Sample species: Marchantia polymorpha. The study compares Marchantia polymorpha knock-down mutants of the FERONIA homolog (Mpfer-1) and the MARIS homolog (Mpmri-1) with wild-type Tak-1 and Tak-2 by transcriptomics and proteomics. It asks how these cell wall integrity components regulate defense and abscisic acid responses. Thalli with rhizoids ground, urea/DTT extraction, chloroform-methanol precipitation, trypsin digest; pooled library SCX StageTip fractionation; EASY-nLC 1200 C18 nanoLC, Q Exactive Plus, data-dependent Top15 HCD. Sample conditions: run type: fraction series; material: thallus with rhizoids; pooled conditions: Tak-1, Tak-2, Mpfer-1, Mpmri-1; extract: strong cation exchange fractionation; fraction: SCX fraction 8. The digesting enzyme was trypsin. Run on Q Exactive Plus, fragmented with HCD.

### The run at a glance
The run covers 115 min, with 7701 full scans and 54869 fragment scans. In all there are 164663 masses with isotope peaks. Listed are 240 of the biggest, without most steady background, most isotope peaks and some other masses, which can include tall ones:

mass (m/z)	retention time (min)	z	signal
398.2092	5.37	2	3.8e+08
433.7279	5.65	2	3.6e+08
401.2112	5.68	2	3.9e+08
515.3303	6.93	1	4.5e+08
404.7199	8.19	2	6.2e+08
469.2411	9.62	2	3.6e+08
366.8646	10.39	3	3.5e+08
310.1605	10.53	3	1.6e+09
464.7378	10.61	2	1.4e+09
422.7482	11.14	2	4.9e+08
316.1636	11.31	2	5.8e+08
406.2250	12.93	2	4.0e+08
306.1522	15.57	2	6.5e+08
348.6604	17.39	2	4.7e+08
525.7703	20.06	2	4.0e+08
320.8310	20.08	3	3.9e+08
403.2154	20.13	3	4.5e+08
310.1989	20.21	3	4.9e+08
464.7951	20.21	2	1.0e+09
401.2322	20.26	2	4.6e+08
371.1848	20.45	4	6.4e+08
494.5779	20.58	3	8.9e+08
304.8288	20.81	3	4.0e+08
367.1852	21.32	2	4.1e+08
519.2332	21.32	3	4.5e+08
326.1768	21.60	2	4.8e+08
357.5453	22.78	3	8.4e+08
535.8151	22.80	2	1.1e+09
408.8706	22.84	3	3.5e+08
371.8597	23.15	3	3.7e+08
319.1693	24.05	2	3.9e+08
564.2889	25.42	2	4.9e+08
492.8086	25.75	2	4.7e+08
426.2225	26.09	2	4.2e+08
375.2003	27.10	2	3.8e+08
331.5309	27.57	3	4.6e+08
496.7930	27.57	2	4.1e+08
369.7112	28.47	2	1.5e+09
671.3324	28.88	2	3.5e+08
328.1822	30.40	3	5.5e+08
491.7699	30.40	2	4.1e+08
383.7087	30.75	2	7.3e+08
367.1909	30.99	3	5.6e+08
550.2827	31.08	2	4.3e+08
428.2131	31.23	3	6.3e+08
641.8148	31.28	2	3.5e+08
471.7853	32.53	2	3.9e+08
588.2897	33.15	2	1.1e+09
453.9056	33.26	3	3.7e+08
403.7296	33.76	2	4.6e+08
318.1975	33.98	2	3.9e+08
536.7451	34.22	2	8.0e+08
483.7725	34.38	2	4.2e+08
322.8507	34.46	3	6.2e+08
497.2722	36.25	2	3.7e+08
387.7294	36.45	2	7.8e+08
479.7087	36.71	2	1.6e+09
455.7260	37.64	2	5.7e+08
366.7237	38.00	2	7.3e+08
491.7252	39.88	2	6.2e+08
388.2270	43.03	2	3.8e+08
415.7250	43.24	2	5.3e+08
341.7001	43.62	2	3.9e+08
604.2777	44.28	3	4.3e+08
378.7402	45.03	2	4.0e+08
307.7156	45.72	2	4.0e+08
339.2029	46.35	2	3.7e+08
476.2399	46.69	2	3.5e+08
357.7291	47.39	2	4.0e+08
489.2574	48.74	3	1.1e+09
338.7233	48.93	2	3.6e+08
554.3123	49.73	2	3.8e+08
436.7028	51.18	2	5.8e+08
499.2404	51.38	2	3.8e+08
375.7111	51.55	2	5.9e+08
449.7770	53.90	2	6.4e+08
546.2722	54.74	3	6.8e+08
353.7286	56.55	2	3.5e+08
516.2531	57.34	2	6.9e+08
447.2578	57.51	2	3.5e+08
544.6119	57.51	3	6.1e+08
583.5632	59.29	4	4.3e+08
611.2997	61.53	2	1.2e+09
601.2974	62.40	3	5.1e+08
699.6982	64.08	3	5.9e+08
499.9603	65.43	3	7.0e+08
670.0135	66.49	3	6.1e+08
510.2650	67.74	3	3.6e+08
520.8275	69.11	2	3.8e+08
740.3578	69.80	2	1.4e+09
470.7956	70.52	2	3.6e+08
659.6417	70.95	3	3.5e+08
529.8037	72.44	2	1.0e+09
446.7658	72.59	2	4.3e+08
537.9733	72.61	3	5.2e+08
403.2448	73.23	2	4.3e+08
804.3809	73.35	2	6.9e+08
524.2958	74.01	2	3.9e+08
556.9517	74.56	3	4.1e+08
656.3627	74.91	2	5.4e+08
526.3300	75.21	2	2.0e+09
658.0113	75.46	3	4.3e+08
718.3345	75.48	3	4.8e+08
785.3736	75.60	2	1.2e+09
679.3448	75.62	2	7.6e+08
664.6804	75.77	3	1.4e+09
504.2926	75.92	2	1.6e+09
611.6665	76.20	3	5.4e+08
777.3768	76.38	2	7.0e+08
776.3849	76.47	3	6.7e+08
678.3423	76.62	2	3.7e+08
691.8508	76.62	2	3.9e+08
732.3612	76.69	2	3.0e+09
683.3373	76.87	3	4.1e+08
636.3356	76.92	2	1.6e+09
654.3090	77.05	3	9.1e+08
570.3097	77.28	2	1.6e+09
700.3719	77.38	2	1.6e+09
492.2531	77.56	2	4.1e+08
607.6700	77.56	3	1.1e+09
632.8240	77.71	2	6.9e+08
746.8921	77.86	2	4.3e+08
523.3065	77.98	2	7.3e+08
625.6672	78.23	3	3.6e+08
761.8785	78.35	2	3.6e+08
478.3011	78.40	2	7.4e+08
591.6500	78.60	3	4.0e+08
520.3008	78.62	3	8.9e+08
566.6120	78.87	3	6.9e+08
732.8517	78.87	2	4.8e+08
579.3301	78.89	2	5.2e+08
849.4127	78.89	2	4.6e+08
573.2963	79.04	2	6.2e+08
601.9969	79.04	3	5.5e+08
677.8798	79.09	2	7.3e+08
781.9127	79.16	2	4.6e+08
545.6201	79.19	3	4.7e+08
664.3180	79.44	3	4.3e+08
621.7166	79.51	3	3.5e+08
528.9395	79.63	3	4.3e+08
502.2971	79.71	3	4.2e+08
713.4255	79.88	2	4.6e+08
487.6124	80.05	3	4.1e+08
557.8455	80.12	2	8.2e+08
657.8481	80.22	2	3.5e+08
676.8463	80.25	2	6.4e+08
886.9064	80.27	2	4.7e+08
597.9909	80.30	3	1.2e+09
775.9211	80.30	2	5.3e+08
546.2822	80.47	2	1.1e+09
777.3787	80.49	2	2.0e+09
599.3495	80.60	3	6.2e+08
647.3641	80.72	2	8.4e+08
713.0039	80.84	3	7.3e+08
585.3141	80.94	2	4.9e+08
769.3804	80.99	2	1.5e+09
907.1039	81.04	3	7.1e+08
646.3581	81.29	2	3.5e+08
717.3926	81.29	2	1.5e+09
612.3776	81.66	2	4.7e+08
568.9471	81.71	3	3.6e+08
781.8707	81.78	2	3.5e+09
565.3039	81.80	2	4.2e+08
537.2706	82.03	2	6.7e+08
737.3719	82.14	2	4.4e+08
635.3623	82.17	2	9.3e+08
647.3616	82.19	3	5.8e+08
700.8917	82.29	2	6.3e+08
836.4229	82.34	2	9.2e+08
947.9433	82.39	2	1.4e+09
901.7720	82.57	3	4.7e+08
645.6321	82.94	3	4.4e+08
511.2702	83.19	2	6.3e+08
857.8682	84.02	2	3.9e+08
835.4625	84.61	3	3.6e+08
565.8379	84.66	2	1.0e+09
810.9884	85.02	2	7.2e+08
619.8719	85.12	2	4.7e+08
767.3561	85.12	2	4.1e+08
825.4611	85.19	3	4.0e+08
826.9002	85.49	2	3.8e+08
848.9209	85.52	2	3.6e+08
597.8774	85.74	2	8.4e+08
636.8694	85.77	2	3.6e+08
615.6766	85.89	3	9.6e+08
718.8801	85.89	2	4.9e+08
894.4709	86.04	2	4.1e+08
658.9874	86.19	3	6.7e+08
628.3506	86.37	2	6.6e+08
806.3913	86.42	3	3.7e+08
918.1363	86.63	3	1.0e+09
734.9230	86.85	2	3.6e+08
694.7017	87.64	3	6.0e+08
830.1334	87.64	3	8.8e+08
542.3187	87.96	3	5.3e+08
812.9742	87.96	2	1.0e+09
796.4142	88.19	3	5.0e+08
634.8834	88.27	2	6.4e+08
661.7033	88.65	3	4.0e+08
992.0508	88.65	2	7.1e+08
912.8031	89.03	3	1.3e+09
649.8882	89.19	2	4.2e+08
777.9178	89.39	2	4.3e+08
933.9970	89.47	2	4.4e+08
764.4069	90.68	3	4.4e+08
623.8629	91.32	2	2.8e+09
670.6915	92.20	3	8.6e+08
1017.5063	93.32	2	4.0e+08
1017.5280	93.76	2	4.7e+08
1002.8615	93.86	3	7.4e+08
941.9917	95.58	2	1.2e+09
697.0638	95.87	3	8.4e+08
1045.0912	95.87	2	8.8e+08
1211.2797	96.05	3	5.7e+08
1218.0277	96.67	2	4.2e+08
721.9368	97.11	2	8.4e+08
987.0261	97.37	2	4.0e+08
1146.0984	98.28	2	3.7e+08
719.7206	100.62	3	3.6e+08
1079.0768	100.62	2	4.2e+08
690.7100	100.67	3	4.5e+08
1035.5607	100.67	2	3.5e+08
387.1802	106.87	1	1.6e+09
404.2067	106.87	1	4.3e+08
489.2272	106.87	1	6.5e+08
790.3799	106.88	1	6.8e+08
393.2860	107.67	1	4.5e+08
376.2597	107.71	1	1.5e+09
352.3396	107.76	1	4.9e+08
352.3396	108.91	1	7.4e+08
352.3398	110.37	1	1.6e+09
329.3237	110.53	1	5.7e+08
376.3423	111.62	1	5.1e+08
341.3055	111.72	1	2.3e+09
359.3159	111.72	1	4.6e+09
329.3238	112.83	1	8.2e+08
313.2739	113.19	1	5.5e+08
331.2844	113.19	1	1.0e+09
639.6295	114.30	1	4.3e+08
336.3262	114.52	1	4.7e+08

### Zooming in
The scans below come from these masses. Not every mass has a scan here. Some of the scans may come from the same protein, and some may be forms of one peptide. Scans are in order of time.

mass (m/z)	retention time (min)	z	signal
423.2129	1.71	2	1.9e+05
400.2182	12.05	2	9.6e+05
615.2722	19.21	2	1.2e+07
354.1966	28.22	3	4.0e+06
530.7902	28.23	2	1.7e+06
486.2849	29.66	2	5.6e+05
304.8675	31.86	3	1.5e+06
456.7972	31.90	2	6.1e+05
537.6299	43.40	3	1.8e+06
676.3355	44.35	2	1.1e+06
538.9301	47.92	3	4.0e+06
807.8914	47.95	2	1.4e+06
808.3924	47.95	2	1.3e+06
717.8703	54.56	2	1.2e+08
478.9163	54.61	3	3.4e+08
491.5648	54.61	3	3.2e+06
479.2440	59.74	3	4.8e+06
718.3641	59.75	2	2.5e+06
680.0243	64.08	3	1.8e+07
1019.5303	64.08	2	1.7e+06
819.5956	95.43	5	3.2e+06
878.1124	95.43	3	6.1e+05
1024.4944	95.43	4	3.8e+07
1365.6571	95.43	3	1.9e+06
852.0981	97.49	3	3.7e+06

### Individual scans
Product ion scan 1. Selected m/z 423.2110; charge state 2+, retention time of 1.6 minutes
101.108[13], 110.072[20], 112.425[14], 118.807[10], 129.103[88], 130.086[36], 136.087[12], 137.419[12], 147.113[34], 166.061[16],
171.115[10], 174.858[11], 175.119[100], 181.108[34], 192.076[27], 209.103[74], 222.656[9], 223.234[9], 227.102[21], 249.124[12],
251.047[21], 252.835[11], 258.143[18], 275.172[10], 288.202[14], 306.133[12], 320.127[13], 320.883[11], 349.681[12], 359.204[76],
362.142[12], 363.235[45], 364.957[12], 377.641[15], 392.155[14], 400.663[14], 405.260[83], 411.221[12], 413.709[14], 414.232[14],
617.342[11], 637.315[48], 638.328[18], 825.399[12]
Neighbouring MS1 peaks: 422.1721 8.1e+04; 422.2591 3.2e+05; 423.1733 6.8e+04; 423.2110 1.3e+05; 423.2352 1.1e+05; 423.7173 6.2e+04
Top hit: unidentified

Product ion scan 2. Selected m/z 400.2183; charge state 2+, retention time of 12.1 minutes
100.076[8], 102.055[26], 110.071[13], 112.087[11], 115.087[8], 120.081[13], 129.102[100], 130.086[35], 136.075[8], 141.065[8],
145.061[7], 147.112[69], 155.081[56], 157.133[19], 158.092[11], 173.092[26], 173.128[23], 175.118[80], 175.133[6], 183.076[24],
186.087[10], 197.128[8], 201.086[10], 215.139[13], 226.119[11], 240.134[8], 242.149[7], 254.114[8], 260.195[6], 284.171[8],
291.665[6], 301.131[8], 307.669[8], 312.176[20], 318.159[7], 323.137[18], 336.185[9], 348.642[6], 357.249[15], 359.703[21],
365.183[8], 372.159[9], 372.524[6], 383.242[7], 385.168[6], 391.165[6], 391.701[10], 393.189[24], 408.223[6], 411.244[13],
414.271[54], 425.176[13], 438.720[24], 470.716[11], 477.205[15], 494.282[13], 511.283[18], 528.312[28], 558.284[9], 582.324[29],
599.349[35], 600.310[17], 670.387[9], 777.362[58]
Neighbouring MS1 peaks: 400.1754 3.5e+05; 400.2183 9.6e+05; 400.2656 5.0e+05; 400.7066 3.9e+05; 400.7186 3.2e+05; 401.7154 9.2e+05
Top hit: EAANGPLK
Posterior probability: 0.99
Protein: Glyceraldehyde-3-phosphate dehydrogenase (AXG93_812s1060, A0A176VZ06)
Fragment annotation: 147.112 -> y1 | 260.195 -> y2 | 357.249 -> y3 | 414.271 -> y4 | 528.312 -> y5 | 599.349 -> y6 | 670.387 -> y7 | 201.086 -> b2 | 129.102 -> y1-H2O | 130.086 -> y1-NH3 | 511.283 -> y5-NH3 | 582.324 -> y6-NH3 | 291.665 -> y6-NH3++ | 183.076 -> b2-H2O | 254.114 -> b3-H2O | 425.176 -> b5-H2O | 102.055 -> a1 | 173.092 -> a2 | 391.701 -> parent-NH3++

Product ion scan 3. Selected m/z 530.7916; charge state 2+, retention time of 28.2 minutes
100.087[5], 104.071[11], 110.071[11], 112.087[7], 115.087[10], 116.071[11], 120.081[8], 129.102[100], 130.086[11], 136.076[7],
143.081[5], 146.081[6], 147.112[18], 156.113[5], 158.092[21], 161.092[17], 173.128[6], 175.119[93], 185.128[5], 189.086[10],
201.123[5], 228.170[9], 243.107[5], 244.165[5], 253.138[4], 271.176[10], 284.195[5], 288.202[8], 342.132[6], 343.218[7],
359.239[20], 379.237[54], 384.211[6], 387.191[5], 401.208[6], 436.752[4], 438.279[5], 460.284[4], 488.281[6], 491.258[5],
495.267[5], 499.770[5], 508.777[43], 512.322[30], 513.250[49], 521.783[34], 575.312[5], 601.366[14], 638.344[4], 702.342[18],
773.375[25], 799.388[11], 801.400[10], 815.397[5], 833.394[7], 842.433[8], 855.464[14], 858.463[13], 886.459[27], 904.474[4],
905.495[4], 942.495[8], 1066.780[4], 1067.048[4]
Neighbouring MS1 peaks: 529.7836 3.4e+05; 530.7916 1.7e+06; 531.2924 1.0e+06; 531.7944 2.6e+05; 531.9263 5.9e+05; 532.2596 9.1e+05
Top hit: TSDRLEAIR
Posterior probability: 0.98
Protein: DUF7798 domain-containing protein (AXG93_2651s1210, A0A176WKM9)
Fragment annotation: 175.119 -> y1 | 288.202 -> y2 | 359.239 -> y3 | 488.281 -> y4 | 601.366 -> y5 | 379.237 -> y6++ | 436.752 -> y7++ | 189.086 -> b2 | 702.342 -> b6 | 773.375 -> b7 | 387.191 -> b7++ | 886.459 -> b8 | 158.092 -> y1-NH3 | 271.176 -> y2-NH3 | 855.464 -> y7-NH3 | 942.495 -> y8-NH3 | 161.092 -> a2 | 858.463 -> a8 | 521.783 -> parent-H2O++ | 185.128 -> int(AI) | 112.087 -> imm R-NH3

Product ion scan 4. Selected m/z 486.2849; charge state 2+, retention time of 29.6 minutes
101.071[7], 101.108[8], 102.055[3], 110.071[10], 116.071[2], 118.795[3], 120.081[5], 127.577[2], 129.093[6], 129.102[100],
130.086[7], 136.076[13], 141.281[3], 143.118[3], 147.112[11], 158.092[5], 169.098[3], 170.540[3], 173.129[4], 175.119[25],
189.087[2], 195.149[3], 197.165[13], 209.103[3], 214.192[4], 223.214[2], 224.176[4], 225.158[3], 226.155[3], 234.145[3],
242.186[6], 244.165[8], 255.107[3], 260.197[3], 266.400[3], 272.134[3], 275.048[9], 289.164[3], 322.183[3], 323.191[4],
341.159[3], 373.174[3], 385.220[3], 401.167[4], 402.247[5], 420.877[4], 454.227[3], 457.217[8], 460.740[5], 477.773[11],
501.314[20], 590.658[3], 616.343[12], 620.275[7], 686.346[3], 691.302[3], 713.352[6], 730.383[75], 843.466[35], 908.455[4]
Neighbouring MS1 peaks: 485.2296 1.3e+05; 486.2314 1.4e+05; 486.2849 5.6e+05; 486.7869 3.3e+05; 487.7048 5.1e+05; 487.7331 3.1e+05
Top hit: KINDVLNR
Posterior probability: 0.99
Protein: Nucleolar GTP-binding protein 1 (Mp_6g16060, A0AAF6BSK5)
Fragment annotation: 175.119 -> y1 | 289.164 -> y2 | 402.247 -> y3 | 501.314 -> y4 | 616.343 -> y5 | 730.383 -> y6 | 843.466 -> y7 | 242.186 -> b2 | 158.092 -> y1-NH3 | 272.134 -> y2-NH3 | 385.220 -> y3-NH3 | 713.352 -> y6-NH3 | 224.176 -> b2-H2O | 225.158 -> b2-NH3 | 454.227 -> b4-NH3 | 101.108 -> a1 | 214.192 -> a2 | 477.773 -> parent-NH3++

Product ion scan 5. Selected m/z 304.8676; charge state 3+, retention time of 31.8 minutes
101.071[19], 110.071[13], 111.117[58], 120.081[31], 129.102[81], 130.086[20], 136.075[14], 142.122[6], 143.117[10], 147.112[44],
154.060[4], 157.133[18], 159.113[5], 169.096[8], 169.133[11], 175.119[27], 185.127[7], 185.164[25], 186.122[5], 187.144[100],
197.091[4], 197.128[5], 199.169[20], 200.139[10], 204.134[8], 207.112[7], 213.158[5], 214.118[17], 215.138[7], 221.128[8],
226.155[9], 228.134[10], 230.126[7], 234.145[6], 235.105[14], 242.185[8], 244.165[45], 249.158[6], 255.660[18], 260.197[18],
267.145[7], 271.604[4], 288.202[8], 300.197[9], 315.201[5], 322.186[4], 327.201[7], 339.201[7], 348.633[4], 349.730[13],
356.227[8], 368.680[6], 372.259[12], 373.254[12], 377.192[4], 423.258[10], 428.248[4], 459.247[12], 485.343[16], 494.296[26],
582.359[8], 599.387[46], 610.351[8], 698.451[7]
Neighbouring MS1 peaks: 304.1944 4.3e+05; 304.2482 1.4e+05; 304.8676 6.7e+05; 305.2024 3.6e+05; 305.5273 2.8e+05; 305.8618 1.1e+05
Top hit: TIVNLKPK
Posterior probability: 0.99
Protein: Nucleolar GTP-binding protein 1 (Mp_6g16060, A0AAF6BSK5)
Fragment annotation: 147.112 -> y1 | 244.165 -> y2 | 372.259 -> y3 | 485.343 -> y4 | 599.387 -> y5 | 300.197 -> y5++ | 698.451 -> y6 | 349.730 -> y6++ | 215.138 -> b2 | 428.248 -> b4 | 129.102 -> y1-H2O | 130.086 -> y1-NH3 | 226.155 -> y2-H2O | 582.359 -> y5-NH3 | 197.128 -> b2-H2O | 187.144 -> a2 | 327.201 -> int(IVN) | 356.227 -> int(NLK)

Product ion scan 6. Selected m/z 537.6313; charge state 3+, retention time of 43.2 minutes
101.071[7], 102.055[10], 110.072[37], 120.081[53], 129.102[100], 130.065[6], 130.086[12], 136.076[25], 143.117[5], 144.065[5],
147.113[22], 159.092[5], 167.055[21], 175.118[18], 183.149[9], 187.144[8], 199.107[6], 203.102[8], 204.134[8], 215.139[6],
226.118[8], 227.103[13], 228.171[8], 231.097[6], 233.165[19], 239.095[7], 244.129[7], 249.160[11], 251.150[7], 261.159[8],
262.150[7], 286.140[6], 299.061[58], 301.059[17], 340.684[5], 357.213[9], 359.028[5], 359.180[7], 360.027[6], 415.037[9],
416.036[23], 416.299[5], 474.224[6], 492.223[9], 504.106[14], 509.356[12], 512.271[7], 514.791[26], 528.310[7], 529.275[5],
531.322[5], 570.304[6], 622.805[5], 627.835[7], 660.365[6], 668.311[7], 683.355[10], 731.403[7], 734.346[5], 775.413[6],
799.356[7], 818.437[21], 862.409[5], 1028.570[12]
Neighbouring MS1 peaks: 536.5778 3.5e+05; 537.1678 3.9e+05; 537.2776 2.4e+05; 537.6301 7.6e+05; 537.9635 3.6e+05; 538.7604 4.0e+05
Top hit: VKEPEPLSAEDIKR
Posterior probability: 0.99
Protein: DUF7798 domain-containing protein (AXG93_2651s1210, A0A176WKM9)
Fragment annotation: 175.118 -> y1 | 416.299 -> y3 | 531.322 -> y4 | 660.365 -> y5 | 731.403 -> y6 | 818.437 -> y7 | 1028.570 -> y9 | 514.791 -> y9++ | 627.835 -> y11++ | 228.171 -> b2 | 357.213 -> b3 | 340.684 -> b6++ | 570.304 -> y10-H2O++ | 683.355 -> y12-H2O++ | 102.055 -> imm E

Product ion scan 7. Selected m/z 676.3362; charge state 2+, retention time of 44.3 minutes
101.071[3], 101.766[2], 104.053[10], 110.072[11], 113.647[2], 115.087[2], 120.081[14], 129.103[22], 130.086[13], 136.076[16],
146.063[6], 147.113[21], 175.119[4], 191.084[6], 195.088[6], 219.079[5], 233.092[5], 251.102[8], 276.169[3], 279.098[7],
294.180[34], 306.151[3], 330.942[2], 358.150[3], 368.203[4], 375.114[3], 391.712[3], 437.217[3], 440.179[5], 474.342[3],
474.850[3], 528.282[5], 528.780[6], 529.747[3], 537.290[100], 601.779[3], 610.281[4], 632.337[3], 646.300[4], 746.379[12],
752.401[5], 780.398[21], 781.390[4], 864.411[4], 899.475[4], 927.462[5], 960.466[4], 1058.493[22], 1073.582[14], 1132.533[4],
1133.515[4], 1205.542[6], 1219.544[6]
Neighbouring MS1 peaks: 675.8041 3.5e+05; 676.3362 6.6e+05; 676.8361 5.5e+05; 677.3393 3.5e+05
Top hit: YDPNRPSVEFK
Posterior probability: 0.65
Protein: Uncharacterized protein (MARPO_0081s0035, A0A2R6WKC4), if the peptide is right
Fragment annotation: 147.113 -> y1 | 294.180 -> y2 | 1073.582 -> y9 | 537.290 -> y9++ | 279.098 -> b2 | 646.300 -> b5 | 1058.493 -> b9 | 529.747 -> b9++ | 1205.542 -> b10 | 129.103 -> y1-H2O | 130.086 -> y1-NH3 | 276.169 -> y2-H2O | 528.282 -> y9-H2O++ | 528.780 -> y9-NH3++ | 251.102 -> a2 | 368.203 -> int(PNR) | 120.081 -> imm F | 136.076 -> imm Y

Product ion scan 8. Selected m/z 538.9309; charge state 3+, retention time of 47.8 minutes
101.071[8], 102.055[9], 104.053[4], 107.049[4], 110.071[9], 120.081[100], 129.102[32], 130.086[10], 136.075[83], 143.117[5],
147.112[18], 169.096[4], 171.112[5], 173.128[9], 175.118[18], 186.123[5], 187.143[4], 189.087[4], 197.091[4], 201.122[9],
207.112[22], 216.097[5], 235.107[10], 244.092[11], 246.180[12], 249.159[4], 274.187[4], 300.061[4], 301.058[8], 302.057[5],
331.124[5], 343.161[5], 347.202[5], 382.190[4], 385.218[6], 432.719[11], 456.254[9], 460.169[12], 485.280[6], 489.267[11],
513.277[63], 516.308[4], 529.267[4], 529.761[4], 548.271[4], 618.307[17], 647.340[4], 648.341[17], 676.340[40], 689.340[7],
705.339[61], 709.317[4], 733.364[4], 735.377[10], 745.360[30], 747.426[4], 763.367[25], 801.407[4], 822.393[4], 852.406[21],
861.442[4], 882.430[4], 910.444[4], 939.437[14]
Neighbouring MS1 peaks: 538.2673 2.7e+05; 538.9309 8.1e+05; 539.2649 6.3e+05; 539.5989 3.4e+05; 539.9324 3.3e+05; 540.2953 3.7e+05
Top hit: RVEAGYSFSENEVK
Posterior probability: 0.99
Protein: DUF7798 domain-containing protein (AXG93_2651s1210, A0A176WKM9)
Fragment annotation: 147.112 -> y1 | 246.180 -> y2 | 489.267 -> y4 | 618.307 -> y5 | 705.339 -> y6 | 852.406 -> y7 | 939.437 -> y8 | 385.218 -> b3 | 456.254 -> b4 | 513.277 -> b5 | 676.340 -> b6 | 763.367 -> b7 | 382.190 -> b7++ | 910.444 -> b8 | 129.102 -> y1-H2O | 130.086 -> y1-NH3 | 120.081 -> b2-NH3++ | 745.360 -> b7-H2O | 485.280 -> a5 | 648.341 -> a6 | 735.377 -> a7 | 207.112 -> int(SF-CO) | 216.097 -> int(EN-CO) | 235.107 -> int(SF) | 244.092 -> int(EN) | 331.124 -> int(SEN) | 343.161 -> int(NEV) | 460.169 -> int(SENE) | 102.055 -> imm E | 136.075 -> imm Y

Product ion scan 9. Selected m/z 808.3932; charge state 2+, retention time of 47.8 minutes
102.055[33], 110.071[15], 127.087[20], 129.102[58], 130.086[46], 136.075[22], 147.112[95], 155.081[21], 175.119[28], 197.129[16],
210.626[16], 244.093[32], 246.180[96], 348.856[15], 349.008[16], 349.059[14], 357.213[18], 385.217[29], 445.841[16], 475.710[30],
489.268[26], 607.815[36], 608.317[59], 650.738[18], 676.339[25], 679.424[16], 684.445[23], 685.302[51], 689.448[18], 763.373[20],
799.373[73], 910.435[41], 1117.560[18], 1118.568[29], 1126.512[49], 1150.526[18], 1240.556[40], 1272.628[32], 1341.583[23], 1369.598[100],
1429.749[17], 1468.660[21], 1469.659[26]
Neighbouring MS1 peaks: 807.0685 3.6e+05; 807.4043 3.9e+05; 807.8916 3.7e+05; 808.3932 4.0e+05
Top hit: RVEAGYSFSENEVK with an M+1 precursor
Posterior probability: 0.99
Protein: DUF7798 domain-containing protein (AXG93_2651s1210, A0A176WKM9)
Fragment annotation: 147.112 -> y1 | 246.180 -> y2 | 489.268 -> y4 | 385.217 -> b3 | 676.339 -> b6 | 763.373 -> b7 | 910.435 -> b8 | 1126.512 -> b10 | 1240.556 -> b11 | 1369.598 -> b12 | 685.302 -> b12++ | 1468.660 -> b13 | 129.102 -> y1-H2O | 130.086 -> y1-NH3 | 357.213 -> y3-H2O | 1341.583 -> y12-H2O | 799.373 -> parent-NH3++ | 244.093 -> int(EN) | 102.055 -> imm E | 136.075 -> imm Y | 1469.659 -> b13 iso1

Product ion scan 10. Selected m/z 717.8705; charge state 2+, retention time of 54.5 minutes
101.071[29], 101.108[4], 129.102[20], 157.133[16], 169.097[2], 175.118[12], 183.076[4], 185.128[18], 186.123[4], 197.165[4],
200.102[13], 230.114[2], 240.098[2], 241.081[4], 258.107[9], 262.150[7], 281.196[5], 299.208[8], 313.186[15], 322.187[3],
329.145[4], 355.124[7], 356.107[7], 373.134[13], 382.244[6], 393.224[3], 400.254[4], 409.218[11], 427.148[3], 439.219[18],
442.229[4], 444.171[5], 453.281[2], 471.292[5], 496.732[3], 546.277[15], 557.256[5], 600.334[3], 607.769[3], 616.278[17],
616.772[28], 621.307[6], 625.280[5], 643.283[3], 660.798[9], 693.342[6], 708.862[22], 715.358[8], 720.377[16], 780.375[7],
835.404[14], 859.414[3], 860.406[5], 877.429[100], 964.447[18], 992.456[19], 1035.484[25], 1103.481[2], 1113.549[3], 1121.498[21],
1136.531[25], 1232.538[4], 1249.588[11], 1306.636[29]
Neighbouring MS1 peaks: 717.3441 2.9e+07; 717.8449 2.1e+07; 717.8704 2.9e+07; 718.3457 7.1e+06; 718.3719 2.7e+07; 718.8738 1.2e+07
Top hit: KGLTAEDVNNAFR
Posterior probability: 0.99
Protein: Glyceraldehyde-3-phosphate dehydrogenase (AXG93_812s1060, A0A176VZ06)
Fragment annotation: 175.118 -> y1 | 322.187 -> y2 | 393.224 -> y3 | 621.307 -> y5 | 720.377 -> y6 | 835.404 -> y7 | 964.447 -> y8 | 1035.484 -> y9 | 1136.531 -> y10 | 1306.636 -> y12 | 186.123 -> b2 | 299.208 -> b3 | 400.254 -> b4 | 471.292 -> b5 | 600.334 -> b6 | 715.358 -> b7 | 1113.549 -> b11 | 169.097 -> b2-NH3 | 281.196 -> b3-H2O | 382.244 -> b4-H2O | 453.281 -> b5-H2O | 101.108 -> a1 | 708.862 -> parent-H2O++ | 329.145 -> int(DVN)
Apparently also in the isolation window: LAQEDPSFHFSR (2+, m/z 717.35): 185.128 -> b2 | 262.150 -> y2 | 313.186 -> b3 | 409.218 -> y3 | 442.229 -> b4 | 546.277 -> y4 | 557.256 -> b5 | 693.342 -> y5 | 780.375 -> y6 | 877.429 -> y7 | 992.456 -> y8 | 1121.498 -> y9

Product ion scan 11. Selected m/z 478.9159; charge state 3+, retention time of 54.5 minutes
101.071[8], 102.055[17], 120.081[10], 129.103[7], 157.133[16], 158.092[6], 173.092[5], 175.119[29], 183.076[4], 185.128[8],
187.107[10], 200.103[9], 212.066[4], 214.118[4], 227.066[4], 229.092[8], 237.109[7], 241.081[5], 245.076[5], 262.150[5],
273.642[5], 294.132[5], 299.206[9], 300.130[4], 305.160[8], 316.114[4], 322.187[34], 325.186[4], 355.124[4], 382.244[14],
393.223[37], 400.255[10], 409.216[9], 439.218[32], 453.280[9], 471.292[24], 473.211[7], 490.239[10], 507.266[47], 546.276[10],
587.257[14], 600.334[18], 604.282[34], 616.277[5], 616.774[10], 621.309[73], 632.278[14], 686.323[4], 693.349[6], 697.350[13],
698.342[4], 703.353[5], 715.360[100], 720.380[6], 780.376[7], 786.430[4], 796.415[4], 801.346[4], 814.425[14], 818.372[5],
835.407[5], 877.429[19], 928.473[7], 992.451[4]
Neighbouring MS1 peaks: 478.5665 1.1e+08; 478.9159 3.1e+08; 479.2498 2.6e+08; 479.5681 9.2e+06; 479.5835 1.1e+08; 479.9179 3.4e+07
Same neutral mass as scan 10, in a different charge state and at about the same time. Recurring here: scan 10's b6, b7, y1, y2, y3, y5, y6 and y7.
Top hit: KGLTAEDVNNAFR
Posterior probability: 0.99
Protein: Glyceraldehyde-3-phosphate dehydrogenase (AXG93_812s1060, A0A176VZ06)
Fragment annotation: 175.119 -> y1 | 322.187 -> y2 | 393.223 -> y3 | 507.266 -> y4 | 621.309 -> y5 | 720.380 -> y6 | 835.407 -> y7 | 299.206 -> b3 | 400.255 -> b4 | 471.292 -> b5 | 600.334 -> b6 | 715.360 -> b7 | 814.425 -> b8 | 928.473 -> b9 | 158.092 -> y1-NH3 | 305.160 -> y2-NH3 | 490.239 -> y4-NH3 | 604.282 -> y5-NH3 | 703.353 -> y6-NH3 | 818.372 -> y7-NH3 | 382.244 -> b4-H2O | 453.280 -> b5-H2O | 697.350 -> b7-H2O | 796.415 -> b8-H2O | 786.430 -> a8 | 173.092 -> int(TA) | 214.118 -> int(VN) | 227.066 -> int(ED-H2O) | 229.092 -> int(NN) | 245.076 -> int(ED) | 300.130 -> int(NNA) | 316.114 -> int(AED) | 102.055 -> imm E | 120.081 -> imm F
Apparently also in the isolation window: LAQEDPSFHFSR (3+, m/z 478.56): 185.128 -> b2 | 262.150 -> y2 | 409.216 -> y3 | 546.276 -> y4 | 693.349 -> y5 | 780.376 -> y6 | 877.429 -> y7 | 992.451 -> y8

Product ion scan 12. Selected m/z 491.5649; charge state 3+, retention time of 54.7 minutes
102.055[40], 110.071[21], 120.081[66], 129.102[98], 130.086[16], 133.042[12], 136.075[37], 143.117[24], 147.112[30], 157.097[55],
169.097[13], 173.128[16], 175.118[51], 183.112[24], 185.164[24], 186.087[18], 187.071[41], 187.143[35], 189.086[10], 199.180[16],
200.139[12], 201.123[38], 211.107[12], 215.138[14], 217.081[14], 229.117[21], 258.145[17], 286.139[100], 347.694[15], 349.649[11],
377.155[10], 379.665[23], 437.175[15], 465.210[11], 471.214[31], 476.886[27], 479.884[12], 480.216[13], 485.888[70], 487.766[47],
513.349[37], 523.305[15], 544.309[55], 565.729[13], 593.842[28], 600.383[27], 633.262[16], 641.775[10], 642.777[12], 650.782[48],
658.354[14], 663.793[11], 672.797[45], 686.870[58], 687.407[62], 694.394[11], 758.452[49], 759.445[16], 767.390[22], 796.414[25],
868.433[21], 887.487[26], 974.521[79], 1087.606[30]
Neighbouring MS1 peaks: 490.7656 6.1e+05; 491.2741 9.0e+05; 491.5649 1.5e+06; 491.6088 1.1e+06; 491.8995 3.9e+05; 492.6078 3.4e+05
Top hit: KGLTAEDVNNAFR + a calcium ion in place of two protons (+37.947 Da) (site open)
Posterior probability: 0.25
Protein: Glyceraldehyde-3-phosphate dehydrogenase (AXG93_812s1060, A0A176VZ06), if the peptide is right
Fragment annotation: 175.118 -> y1 | 437.175 -> y7++ | 672.797 -> y12++ | 377.155 -> b7++ | 663.793 -> y12-H2O++ | 169.097 -> b2-NH3 | 485.888 -> parent-NH3+++ | 102.055 -> imm E | 120.081 -> imm F

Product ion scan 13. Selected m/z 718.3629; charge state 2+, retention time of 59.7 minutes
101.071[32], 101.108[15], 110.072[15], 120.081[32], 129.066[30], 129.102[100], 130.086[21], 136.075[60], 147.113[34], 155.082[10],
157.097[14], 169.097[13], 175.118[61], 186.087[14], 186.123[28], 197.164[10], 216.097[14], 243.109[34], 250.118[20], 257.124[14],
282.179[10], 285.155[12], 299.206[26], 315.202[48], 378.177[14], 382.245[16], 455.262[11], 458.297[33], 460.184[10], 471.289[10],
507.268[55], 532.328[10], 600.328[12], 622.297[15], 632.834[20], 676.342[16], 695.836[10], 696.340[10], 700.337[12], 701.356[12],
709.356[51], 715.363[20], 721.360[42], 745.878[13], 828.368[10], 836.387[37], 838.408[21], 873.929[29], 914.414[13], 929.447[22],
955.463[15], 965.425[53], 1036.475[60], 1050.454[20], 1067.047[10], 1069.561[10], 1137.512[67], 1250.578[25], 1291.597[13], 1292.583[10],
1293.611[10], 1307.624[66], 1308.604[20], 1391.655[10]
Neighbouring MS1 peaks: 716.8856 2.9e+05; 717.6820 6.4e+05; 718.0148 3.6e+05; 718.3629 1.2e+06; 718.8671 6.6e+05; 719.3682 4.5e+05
Against scan 10, this peptide measures about 0.98 Da heavier. Recurring here: scan 10's b2, b3, b5, b6, b7 and y1. Moved by the same mass: that scan's y5 to 622.297, y6 to 721.360, y7 to 836.387, y8 to 965.425, y9 to 1036.475.
Top hit: KGLTAEDVN[+0.9840]NAFR
Posterior probability: 0.99
Protein: Glyceraldehyde-3-phosphate dehydrogenase (AXG93_812s1060, A0A176VZ06)
Fragment annotation: 175.118 -> y1 | 507.268 -> y4 | 622.297 -> y5 | 721.360 -> y6 | 836.387 -> y7 | 965.425 -> y8 | 1036.475 -> y9 | 1137.512 -> y10 | 1250.578 -> y11 | 1307.624 -> y12 | 186.123 -> b2 | 299.206 -> b3 | 471.289 -> b5 | 600.328 -> b6 | 715.363 -> b7 | 929.447 -> b9 | 169.097 -> b2-NH3 | 282.179 -> b3-NH3 | 382.245 -> b4-H2O | 101.108 -> a1 | 709.356 -> parent-H2O++ | 186.087 -> int(NA) | 120.081 -> imm F

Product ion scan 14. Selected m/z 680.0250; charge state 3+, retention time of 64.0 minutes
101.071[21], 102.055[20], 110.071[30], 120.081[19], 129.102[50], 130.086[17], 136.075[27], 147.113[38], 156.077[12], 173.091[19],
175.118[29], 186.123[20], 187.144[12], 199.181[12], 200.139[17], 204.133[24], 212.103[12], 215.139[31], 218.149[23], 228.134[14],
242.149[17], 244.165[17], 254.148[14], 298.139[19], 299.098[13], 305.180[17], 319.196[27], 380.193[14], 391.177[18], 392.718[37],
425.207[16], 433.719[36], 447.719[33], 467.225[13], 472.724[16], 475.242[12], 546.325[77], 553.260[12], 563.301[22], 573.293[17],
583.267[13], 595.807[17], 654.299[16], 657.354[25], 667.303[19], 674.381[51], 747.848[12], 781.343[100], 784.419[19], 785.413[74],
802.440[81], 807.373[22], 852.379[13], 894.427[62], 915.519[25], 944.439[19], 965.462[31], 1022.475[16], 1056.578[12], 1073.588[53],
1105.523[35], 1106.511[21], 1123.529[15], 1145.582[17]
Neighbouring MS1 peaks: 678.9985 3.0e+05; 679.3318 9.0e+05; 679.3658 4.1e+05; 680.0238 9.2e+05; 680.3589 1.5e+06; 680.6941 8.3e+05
Top hit: LEHSAENLAGTIQQGGLTAK
Posterior probability: 0.99
Protein: DUF7798 domain-containing protein (AXG93_2651s1210, A0A176WKM9)
Fragment annotation: 147.113 -> y1 | 218.149 -> y2 | 319.196 -> y3 | 546.325 -> y6 | 674.381 -> y7 | 802.440 -> y8 | 915.519 -> y9 | 1073.588 -> y11 | 380.193 -> b3 | 467.225 -> b4 | 667.303 -> b6 | 781.343 -> b7 | 391.177 -> b7++ | 894.427 -> b8 | 447.719 -> b8++ | 965.462 -> b9 | 1022.475 -> b10 | 1123.529 -> b11 | 129.102 -> y1-H2O | 130.086 -> y1-NH3 | 200.139 -> y2-H2O | 657.354 -> y7-NH3 | 784.419 -> y8-H2O | 785.413 -> y8-NH3 | 392.718 -> y8-H2O++ | 1056.578 -> y11-NH3 | 1105.523 -> b11-H2O | 1106.511 -> b11-NH3 | 553.260 -> b11-H2O++ | 215.139 -> a2 | 173.091 -> int(TA) | 228.134 -> int(NL) | 242.149 -> int(IQ) | 101.071 -> imm Q | 102.055 -> imm E | 110.071 -> imm H

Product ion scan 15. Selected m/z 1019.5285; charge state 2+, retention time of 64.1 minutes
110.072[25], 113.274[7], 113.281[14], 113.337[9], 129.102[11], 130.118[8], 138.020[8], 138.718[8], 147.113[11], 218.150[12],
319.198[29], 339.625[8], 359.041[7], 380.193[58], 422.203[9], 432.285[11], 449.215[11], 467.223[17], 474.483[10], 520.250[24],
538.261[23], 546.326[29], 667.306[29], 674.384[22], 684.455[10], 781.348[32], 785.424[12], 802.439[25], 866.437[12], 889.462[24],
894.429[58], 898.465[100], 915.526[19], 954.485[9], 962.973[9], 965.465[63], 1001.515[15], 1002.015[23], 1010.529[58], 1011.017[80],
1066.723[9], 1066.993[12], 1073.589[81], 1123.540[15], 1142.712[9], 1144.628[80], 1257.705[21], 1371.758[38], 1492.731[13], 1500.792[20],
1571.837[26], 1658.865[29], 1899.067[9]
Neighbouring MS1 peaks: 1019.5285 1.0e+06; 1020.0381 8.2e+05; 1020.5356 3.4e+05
The same neutral mass as scan 14, at another charge and at about the same time. Recurring here: scan 14's y1, y2, y3, y6, y7, y8, y9 and y11.
Top hit: LEHSAENLAGTIQQGGLTAK
Posterior probability: 0.99
Protein: DUF7798 domain-containing protein (AXG93_2651s1210, A0A176WKM9)
Fragment annotation: 147.113 -> y1 | 218.150 -> y2 | 319.198 -> y3 | 432.285 -> y4 | 546.326 -> y6 | 674.384 -> y7 | 802.439 -> y8 | 915.526 -> y9 | 1073.589 -> y11 | 1144.628 -> y12 | 1257.705 -> y13 | 1371.758 -> y14 | 1500.792 -> y15 | 1571.837 -> y16 | 1658.865 -> y17 | 898.465 -> y18++ | 380.193 -> b3 | 467.223 -> b4 | 538.261 -> b5 | 667.306 -> b6 | 781.348 -> b7 | 894.429 -> b8 | 965.465 -> b9 | 1123.540 -> b11 | 1492.731 -> b14 | 129.102 -> y1-H2O | 785.424 -> y8-NH3 | 889.462 -> y18-H2O++ | 954.485 -> y19-NH3++ | 449.215 -> b4-H2O | 520.250 -> b5-H2O | 866.437 -> a8 | 1010.529 -> parent-H2O++ | 1011.017 -> parent-NH3++ | 110.072 -> imm H

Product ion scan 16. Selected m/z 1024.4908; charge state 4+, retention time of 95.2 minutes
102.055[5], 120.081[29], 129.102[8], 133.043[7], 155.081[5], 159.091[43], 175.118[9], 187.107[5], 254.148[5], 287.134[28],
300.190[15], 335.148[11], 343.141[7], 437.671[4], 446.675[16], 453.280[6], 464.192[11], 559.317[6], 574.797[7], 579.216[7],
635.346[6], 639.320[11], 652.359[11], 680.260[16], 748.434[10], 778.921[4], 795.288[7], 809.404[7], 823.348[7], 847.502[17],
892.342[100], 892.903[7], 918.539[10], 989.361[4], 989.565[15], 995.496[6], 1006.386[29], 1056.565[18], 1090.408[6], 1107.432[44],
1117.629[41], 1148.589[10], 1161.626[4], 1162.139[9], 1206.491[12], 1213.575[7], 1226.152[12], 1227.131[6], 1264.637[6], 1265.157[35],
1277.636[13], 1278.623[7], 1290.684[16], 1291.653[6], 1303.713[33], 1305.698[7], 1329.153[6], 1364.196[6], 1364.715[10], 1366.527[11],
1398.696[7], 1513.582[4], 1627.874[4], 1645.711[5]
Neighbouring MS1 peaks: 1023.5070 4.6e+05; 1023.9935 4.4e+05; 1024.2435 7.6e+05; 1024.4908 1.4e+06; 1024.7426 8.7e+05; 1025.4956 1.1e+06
Top hit: VVDLAHLVAAQWPGVAKPSGDPLEEFC[+57.0215]VTNPDTDEC[+57.0215]R with an M+2 precursor
Posterior probability: 0.99
Protein: Glyceraldehyde-3-phosphate dehydrogenase (AXG93_812s1060, A0A176VZ06)
Fragment annotation: 175.118 -> y1 | 335.148 -> y2 | 464.192 -> y3 | 579.216 -> y4 | 680.260 -> y5 | 795.288 -> y6 | 892.342 -> y7 | 446.675 -> y7++ | 1006.386 -> y8 | 1107.432 -> y9 | 1206.491 -> y10 | 1366.527 -> y11 | 1513.582 -> y12 | 635.346 -> b6 | 748.434 -> b7 | 847.502 -> b8 | 918.539 -> b9 | 989.565 -> b10 | 1117.629 -> b11 | 559.317 -> b11++ | 1303.713 -> b12 | 652.359 -> b12++ | 778.921 -> b15++ | 1627.874 -> b16 | 1056.565 -> b21++ | 1161.626 -> b23++ | 1226.152 -> b24++ | 1290.684 -> b25++ | 1364.196 -> b26++ | 437.671 -> y7-H2O++ | 989.361 -> y8-NH3 | 1090.408 -> y9-NH3 | 155.081 -> int(PG) | 254.148 -> int(PGV) | 453.280 -> int(PGVAK) | 102.055 -> imm E | 120.081 -> imm F | 133.043 -> imm C(cam) | 159.091 -> imm W

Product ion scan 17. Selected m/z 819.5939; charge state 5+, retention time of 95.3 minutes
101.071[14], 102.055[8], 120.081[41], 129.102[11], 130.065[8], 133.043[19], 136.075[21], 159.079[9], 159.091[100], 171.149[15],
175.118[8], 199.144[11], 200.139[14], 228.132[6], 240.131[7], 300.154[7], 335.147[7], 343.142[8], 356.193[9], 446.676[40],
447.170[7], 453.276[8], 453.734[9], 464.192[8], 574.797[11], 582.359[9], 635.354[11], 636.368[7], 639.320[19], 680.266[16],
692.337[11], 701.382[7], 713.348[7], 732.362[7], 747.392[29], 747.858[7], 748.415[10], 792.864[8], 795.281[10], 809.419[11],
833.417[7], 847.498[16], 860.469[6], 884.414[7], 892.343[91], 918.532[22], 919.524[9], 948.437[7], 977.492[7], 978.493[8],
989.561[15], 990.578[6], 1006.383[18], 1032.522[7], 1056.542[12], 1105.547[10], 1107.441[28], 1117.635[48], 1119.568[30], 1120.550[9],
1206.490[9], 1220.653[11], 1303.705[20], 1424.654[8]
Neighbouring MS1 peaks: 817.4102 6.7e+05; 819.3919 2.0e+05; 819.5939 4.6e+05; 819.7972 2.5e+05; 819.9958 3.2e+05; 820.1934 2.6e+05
Top hit: VVDLAHLVAAQWPGVAKPSGDPLEEFC[+57.0215]VTNPDTDEC[+57.0215]R with an M+1 precursor
Posterior probability: 0.90
Protein: Glyceraldehyde-3-phosphate dehydrogenase (AXG93_812s1060, A0A176VZ06)
Fragment annotation: 175.118 -> y1 | 335.147 -> y2 | 464.192 -> y3 | 680.266 -> y5 | 795.281 -> y6 | 892.343 -> y7 | 446.676 -> y7++ | 1006.383 -> y8 | 1107.441 -> y9 | 1206.490 -> y10 | 199.144 -> b2 | 635.354 -> b6 | 847.498 -> b8 | 918.532 -> b9 | 989.561 -> b10 | 1117.635 -> b11 | 1303.705 -> b12 | 447.170 -> y3-NH3 | 171.149 -> a2 | 200.139 -> int(AK) | 228.132 -> int(GVA) | 300.154 -> int(DLA) | 101.071 -> imm Q | 102.055 -> imm E | 120.081 -> imm F | 133.043 -> imm C(cam) | 159.091 -> imm W

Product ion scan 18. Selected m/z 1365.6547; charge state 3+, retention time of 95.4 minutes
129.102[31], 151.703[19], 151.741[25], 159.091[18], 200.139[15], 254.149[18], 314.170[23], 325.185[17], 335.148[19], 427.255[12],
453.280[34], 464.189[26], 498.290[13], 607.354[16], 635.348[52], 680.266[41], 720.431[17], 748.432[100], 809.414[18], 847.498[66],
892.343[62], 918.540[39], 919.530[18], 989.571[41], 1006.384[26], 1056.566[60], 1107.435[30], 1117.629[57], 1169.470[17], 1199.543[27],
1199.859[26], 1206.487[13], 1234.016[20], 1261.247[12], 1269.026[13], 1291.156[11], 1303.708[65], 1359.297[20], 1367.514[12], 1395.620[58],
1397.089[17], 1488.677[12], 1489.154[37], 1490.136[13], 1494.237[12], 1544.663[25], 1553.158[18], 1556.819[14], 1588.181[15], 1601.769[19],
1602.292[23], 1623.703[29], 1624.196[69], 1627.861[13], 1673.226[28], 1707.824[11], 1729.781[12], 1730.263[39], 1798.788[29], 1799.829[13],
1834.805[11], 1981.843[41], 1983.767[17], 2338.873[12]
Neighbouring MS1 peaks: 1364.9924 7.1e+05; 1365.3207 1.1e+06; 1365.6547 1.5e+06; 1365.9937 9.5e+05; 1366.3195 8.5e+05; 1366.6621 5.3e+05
Top hit: VVDLAHLVAAQWPGVAKPSGDPLEEFC[+57.0215]VTNPDTDEC[+57.0215]R with an M+2 precursor
Posterior probability: 0.99
Protein: Glyceraldehyde-3-phosphate dehydrogenase (AXG93_812s1060, A0A176VZ06)
Fragment annotation: 335.148 -> y2 | 464.189 -> y3 | 680.266 -> y5 | 892.343 -> y7 | 1006.384 -> y8 | 1107.435 -> y9 | 1206.487 -> y10 | 1981.843 -> y16 | 1169.470 -> y20++ | 1269.026 -> y22++ | 1395.620 -> y25++ | 1488.677 -> y26++ | 1588.181 -> y28++ | 1623.703 -> y29++ | 1729.781 -> y31++ | 314.170 -> b3 | 427.255 -> b4 | 498.290 -> b5 | 635.348 -> b6 | 748.432 -> b7 | 847.498 -> b8 | 918.540 -> b9 | 989.571 -> b10 | 1117.629 -> b11 | 1303.708 -> b12 | 1056.566 -> b21++ | 607.354 -> a6 | 1359.297 -> parent-NH3+++ | 200.139 -> int(AK) | 254.149 -> int(PGV) | 325.185 -> int(PGVA) | 453.280 -> int(PGVAK) | 159.091 -> imm W | 1624.196 -> y29++ iso1

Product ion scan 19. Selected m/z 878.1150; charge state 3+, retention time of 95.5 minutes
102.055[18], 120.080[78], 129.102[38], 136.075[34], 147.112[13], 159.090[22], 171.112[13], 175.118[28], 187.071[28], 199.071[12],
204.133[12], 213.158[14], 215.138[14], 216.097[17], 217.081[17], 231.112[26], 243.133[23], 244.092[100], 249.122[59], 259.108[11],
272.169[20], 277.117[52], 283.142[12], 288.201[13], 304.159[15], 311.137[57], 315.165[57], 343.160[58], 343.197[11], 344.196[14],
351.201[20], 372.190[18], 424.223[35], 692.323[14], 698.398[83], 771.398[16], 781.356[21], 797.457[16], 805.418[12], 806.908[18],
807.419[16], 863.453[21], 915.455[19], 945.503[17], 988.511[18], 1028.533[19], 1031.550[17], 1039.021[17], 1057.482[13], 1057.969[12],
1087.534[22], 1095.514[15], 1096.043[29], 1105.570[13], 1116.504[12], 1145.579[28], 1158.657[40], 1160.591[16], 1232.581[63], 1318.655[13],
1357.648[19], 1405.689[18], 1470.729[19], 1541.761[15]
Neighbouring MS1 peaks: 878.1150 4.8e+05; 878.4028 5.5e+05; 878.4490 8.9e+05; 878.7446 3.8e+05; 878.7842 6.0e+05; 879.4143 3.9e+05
Top hit: DAGVVNTSYLAALDDVLSSHSQTLR
Posterior probability: 0.99
Protein: WASH complex subunit 4 (Mp_1g19290, A0AAF6ARU7)
Fragment annotation: 175.118 -> y1 | 288.201 -> y2 | 915.455 -> y8 | 1028.533 -> y9 | 1357.648 -> y12 | 1470.729 -> y13 | 1541.761 -> y14 | 771.398 -> y14++ | 806.908 -> y15++ | 863.453 -> y16++ | 988.511 -> y18++ | 1039.021 -> y19++ | 1096.043 -> y20++ | 1145.579 -> y21++ | 187.071 -> b2 | 244.092 -> b3 | 343.160 -> b4 | 1087.534 -> y20-NH3++ | 424.223 -> b5-H2O | 216.097 -> a3 | 315.165 -> a4 | 343.197 -> int(QTL) | 136.075 -> imm Y

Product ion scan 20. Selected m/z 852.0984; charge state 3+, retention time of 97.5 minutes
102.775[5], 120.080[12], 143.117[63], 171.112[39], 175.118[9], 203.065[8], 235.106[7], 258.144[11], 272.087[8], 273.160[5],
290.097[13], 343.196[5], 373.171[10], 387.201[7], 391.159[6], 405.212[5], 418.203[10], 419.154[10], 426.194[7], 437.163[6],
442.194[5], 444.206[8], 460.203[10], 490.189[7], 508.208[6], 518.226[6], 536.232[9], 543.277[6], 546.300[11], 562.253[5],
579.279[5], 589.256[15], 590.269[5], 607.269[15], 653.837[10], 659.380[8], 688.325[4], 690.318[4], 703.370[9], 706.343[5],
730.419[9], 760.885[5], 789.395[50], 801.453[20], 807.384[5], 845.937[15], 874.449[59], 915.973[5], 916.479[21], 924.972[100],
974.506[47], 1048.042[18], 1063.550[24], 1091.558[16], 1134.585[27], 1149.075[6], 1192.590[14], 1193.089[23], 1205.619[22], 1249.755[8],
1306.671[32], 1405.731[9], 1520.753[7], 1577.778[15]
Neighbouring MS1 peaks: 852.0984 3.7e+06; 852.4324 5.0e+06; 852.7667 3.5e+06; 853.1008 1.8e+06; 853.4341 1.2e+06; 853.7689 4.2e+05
Top hit: AVSDSFVTGIGDVTAAFDAALKNER
Posterior probability: 0.99
Protein: DUF7798 domain-containing protein (AXG93_2651s1210, A0A176WKM9)
Fragment annotation: 175.118 -> y1 | 418.203 -> y3 | 546.300 -> y4 | 659.380 -> y5 | 730.419 -> y6 | 801.453 -> y7 | 916.479 -> y8 | 1063.550 -> y9 | 1134.585 -> y10 | 1205.619 -> y11 | 1306.671 -> y12 | 653.837 -> y12++ | 1405.731 -> y13 | 703.370 -> y13++ | 1520.753 -> y14 | 760.885 -> y14++ | 1577.778 -> y15 | 789.395 -> y15++ | 845.937 -> y16++ | 874.449 -> y17++ | 924.972 -> y18++ | 974.506 -> y19++ | 1048.042 -> y20++ | 1091.558 -> y21++ | 1149.075 -> y22++ | 1192.590 -> y23++ | 171.112 -> b2 | 258.144 -> b3 | 373.171 -> b4 | 460.203 -> b5 | 607.269 -> b6 | 706.343 -> b7 | 807.384 -> b8 | 915.973 -> y18-H2O++ | 442.194 -> b5-H2O | 589.256 -> b6-H2O | 688.325 -> b7-H2O | 143.117 -> a2 | 579.279 -> a6 | 203.065 -> int(SD) | 235.106 -> int(SF) | 272.087 -> int(SDS-H2O) | 290.097 -> int(SDS) | 343.196 -> int(VTAA) | 405.212 -> int(FVTG) | 437.163 -> int(SDSF) | 120.080 -> imm F | 1193.089 -> y23++ iso1

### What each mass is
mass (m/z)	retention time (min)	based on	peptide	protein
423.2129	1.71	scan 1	unknown	-
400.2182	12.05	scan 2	EAANGPLK	Glyceraldehyde-3-phosphate dehydrogenase (A0A176VZ06)
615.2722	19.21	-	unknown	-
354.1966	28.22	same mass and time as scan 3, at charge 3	TSDRLEAIR	DUF7798 domain-containing protein (A0A176WKM9)
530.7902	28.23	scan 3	TSDRLEAIR	DUF7798 domain-containing protein (A0A176WKM9)
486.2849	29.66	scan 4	KINDVLNR	Nucleolar GTP-binding protein 1 (A0AAF6BSK5)
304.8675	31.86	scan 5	TIVNLKPK	Nucleolar GTP-binding protein 1 (A0AAF6BSK5)
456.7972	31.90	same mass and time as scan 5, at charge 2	TIVNLKPK	Nucleolar GTP-binding protein 1 (A0AAF6BSK5)
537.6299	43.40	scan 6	VKEPEPLSAEDIKR	DUF7798 domain-containing protein (A0A176WKM9)
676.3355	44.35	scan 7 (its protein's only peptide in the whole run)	YDPNRPSVEFK (uncertain)	Uncharacterized protein (A0A2R6WKC4), if the peptide is right (rests on one peptide)
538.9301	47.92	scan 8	RVEAGYSFSENEVK	DUF7798 domain-containing protein (A0A176WKM9)
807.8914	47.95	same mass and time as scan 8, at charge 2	RVEAGYSFSENEVK	DUF7798 domain-containing protein (A0A176WKM9)
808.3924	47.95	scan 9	RVEAGYSFSENEVK with an M+1 precursor	DUF7798 domain-containing protein (A0A176WKM9)
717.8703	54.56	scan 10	KGLTAEDVNNAFR	Glyceraldehyde-3-phosphate dehydrogenase (A0A176VZ06)
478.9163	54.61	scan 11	KGLTAEDVNNAFR	Glyceraldehyde-3-phosphate dehydrogenase (A0A176VZ06)
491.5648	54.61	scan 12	KGLTAEDVNNAFR, carrying a calcium ion in place of two protons (+37.947 Da) at an undetermined site (only a guess)	Glyceraldehyde-3-phosphate dehydrogenase (A0A176VZ06), if the peptide is right
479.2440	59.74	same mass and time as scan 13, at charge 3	KGLTAEDVN[+0.9840]NAFR	Glyceraldehyde-3-phosphate dehydrogenase (A0A176VZ06)
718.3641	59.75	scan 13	KGLTAEDVN[+0.9840]NAFR	Glyceraldehyde-3-phosphate dehydrogenase (A0A176VZ06)
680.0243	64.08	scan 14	LEHSAENLAGTIQQGGLTAK	DUF7798 domain-containing protein (A0A176WKM9)
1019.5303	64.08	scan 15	LEHSAENLAGTIQQGGLTAK	DUF7798 domain-containing protein (A0A176WKM9)
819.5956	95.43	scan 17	VVDLAHLVAAQWPGVAKPSGDPLEEFC[+57.0215]VTNPDTDEC[+57.0215]R with an M+1 precursor	Glyceraldehyde-3-phosphate dehydrogenase (A0A176VZ06)
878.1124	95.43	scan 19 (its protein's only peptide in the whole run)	DAGVVNTSYLAALDDVLSSHSQTLR	WASH complex subunit 4 (A0AAF6ARU7) (rests on one peptide)
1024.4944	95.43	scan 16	VVDLAHLVAAQWPGVAKPSGDPLEEFC[+57.0215]VTNPDTDEC[+57.0215]R with an M+2 precursor	Glyceraldehyde-3-phosphate dehydrogenase (A0A176VZ06)
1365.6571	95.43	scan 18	VVDLAHLVAAQWPGVAKPSGDPLEEFC[+57.0215]VTNPDTDEC[+57.0215]R with an M+2 precursor	Glyceraldehyde-3-phosphate dehydrogenase (A0A176VZ06)
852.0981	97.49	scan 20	AVSDSFVTGIGDVTAAFDAALKNER	DUF7798 domain-containing protein (A0A176WKM9)

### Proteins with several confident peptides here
- Scans 2, 10, 11, 13, 16, 17 and 18: 3 peptides of Glyceraldehyde-3-phosphate dehydrogenase (AXG93_812s1060, A0A176VZ06). These scans cover residues 344-364 and 417-453 of its 457 residues. Scan 12 may belong here too.
- Scans 3, 6, 8, 9, 14, 15 and 20: 5 peptides of DUF7798 domain-containing protein (AXG93_2651s1210, A0A176WKM9). These scans cover residues 104-117, 169-188, 322-335, 368-376 and 444-468 of its 528 residues.
- Scans 4 and 5: 2 peptides of Nucleolar GTP-binding protein 1 (Mp_6g16060, A0AAF6BSK5). These scans cover residues 368-375 and 648-655 of its 670 residues.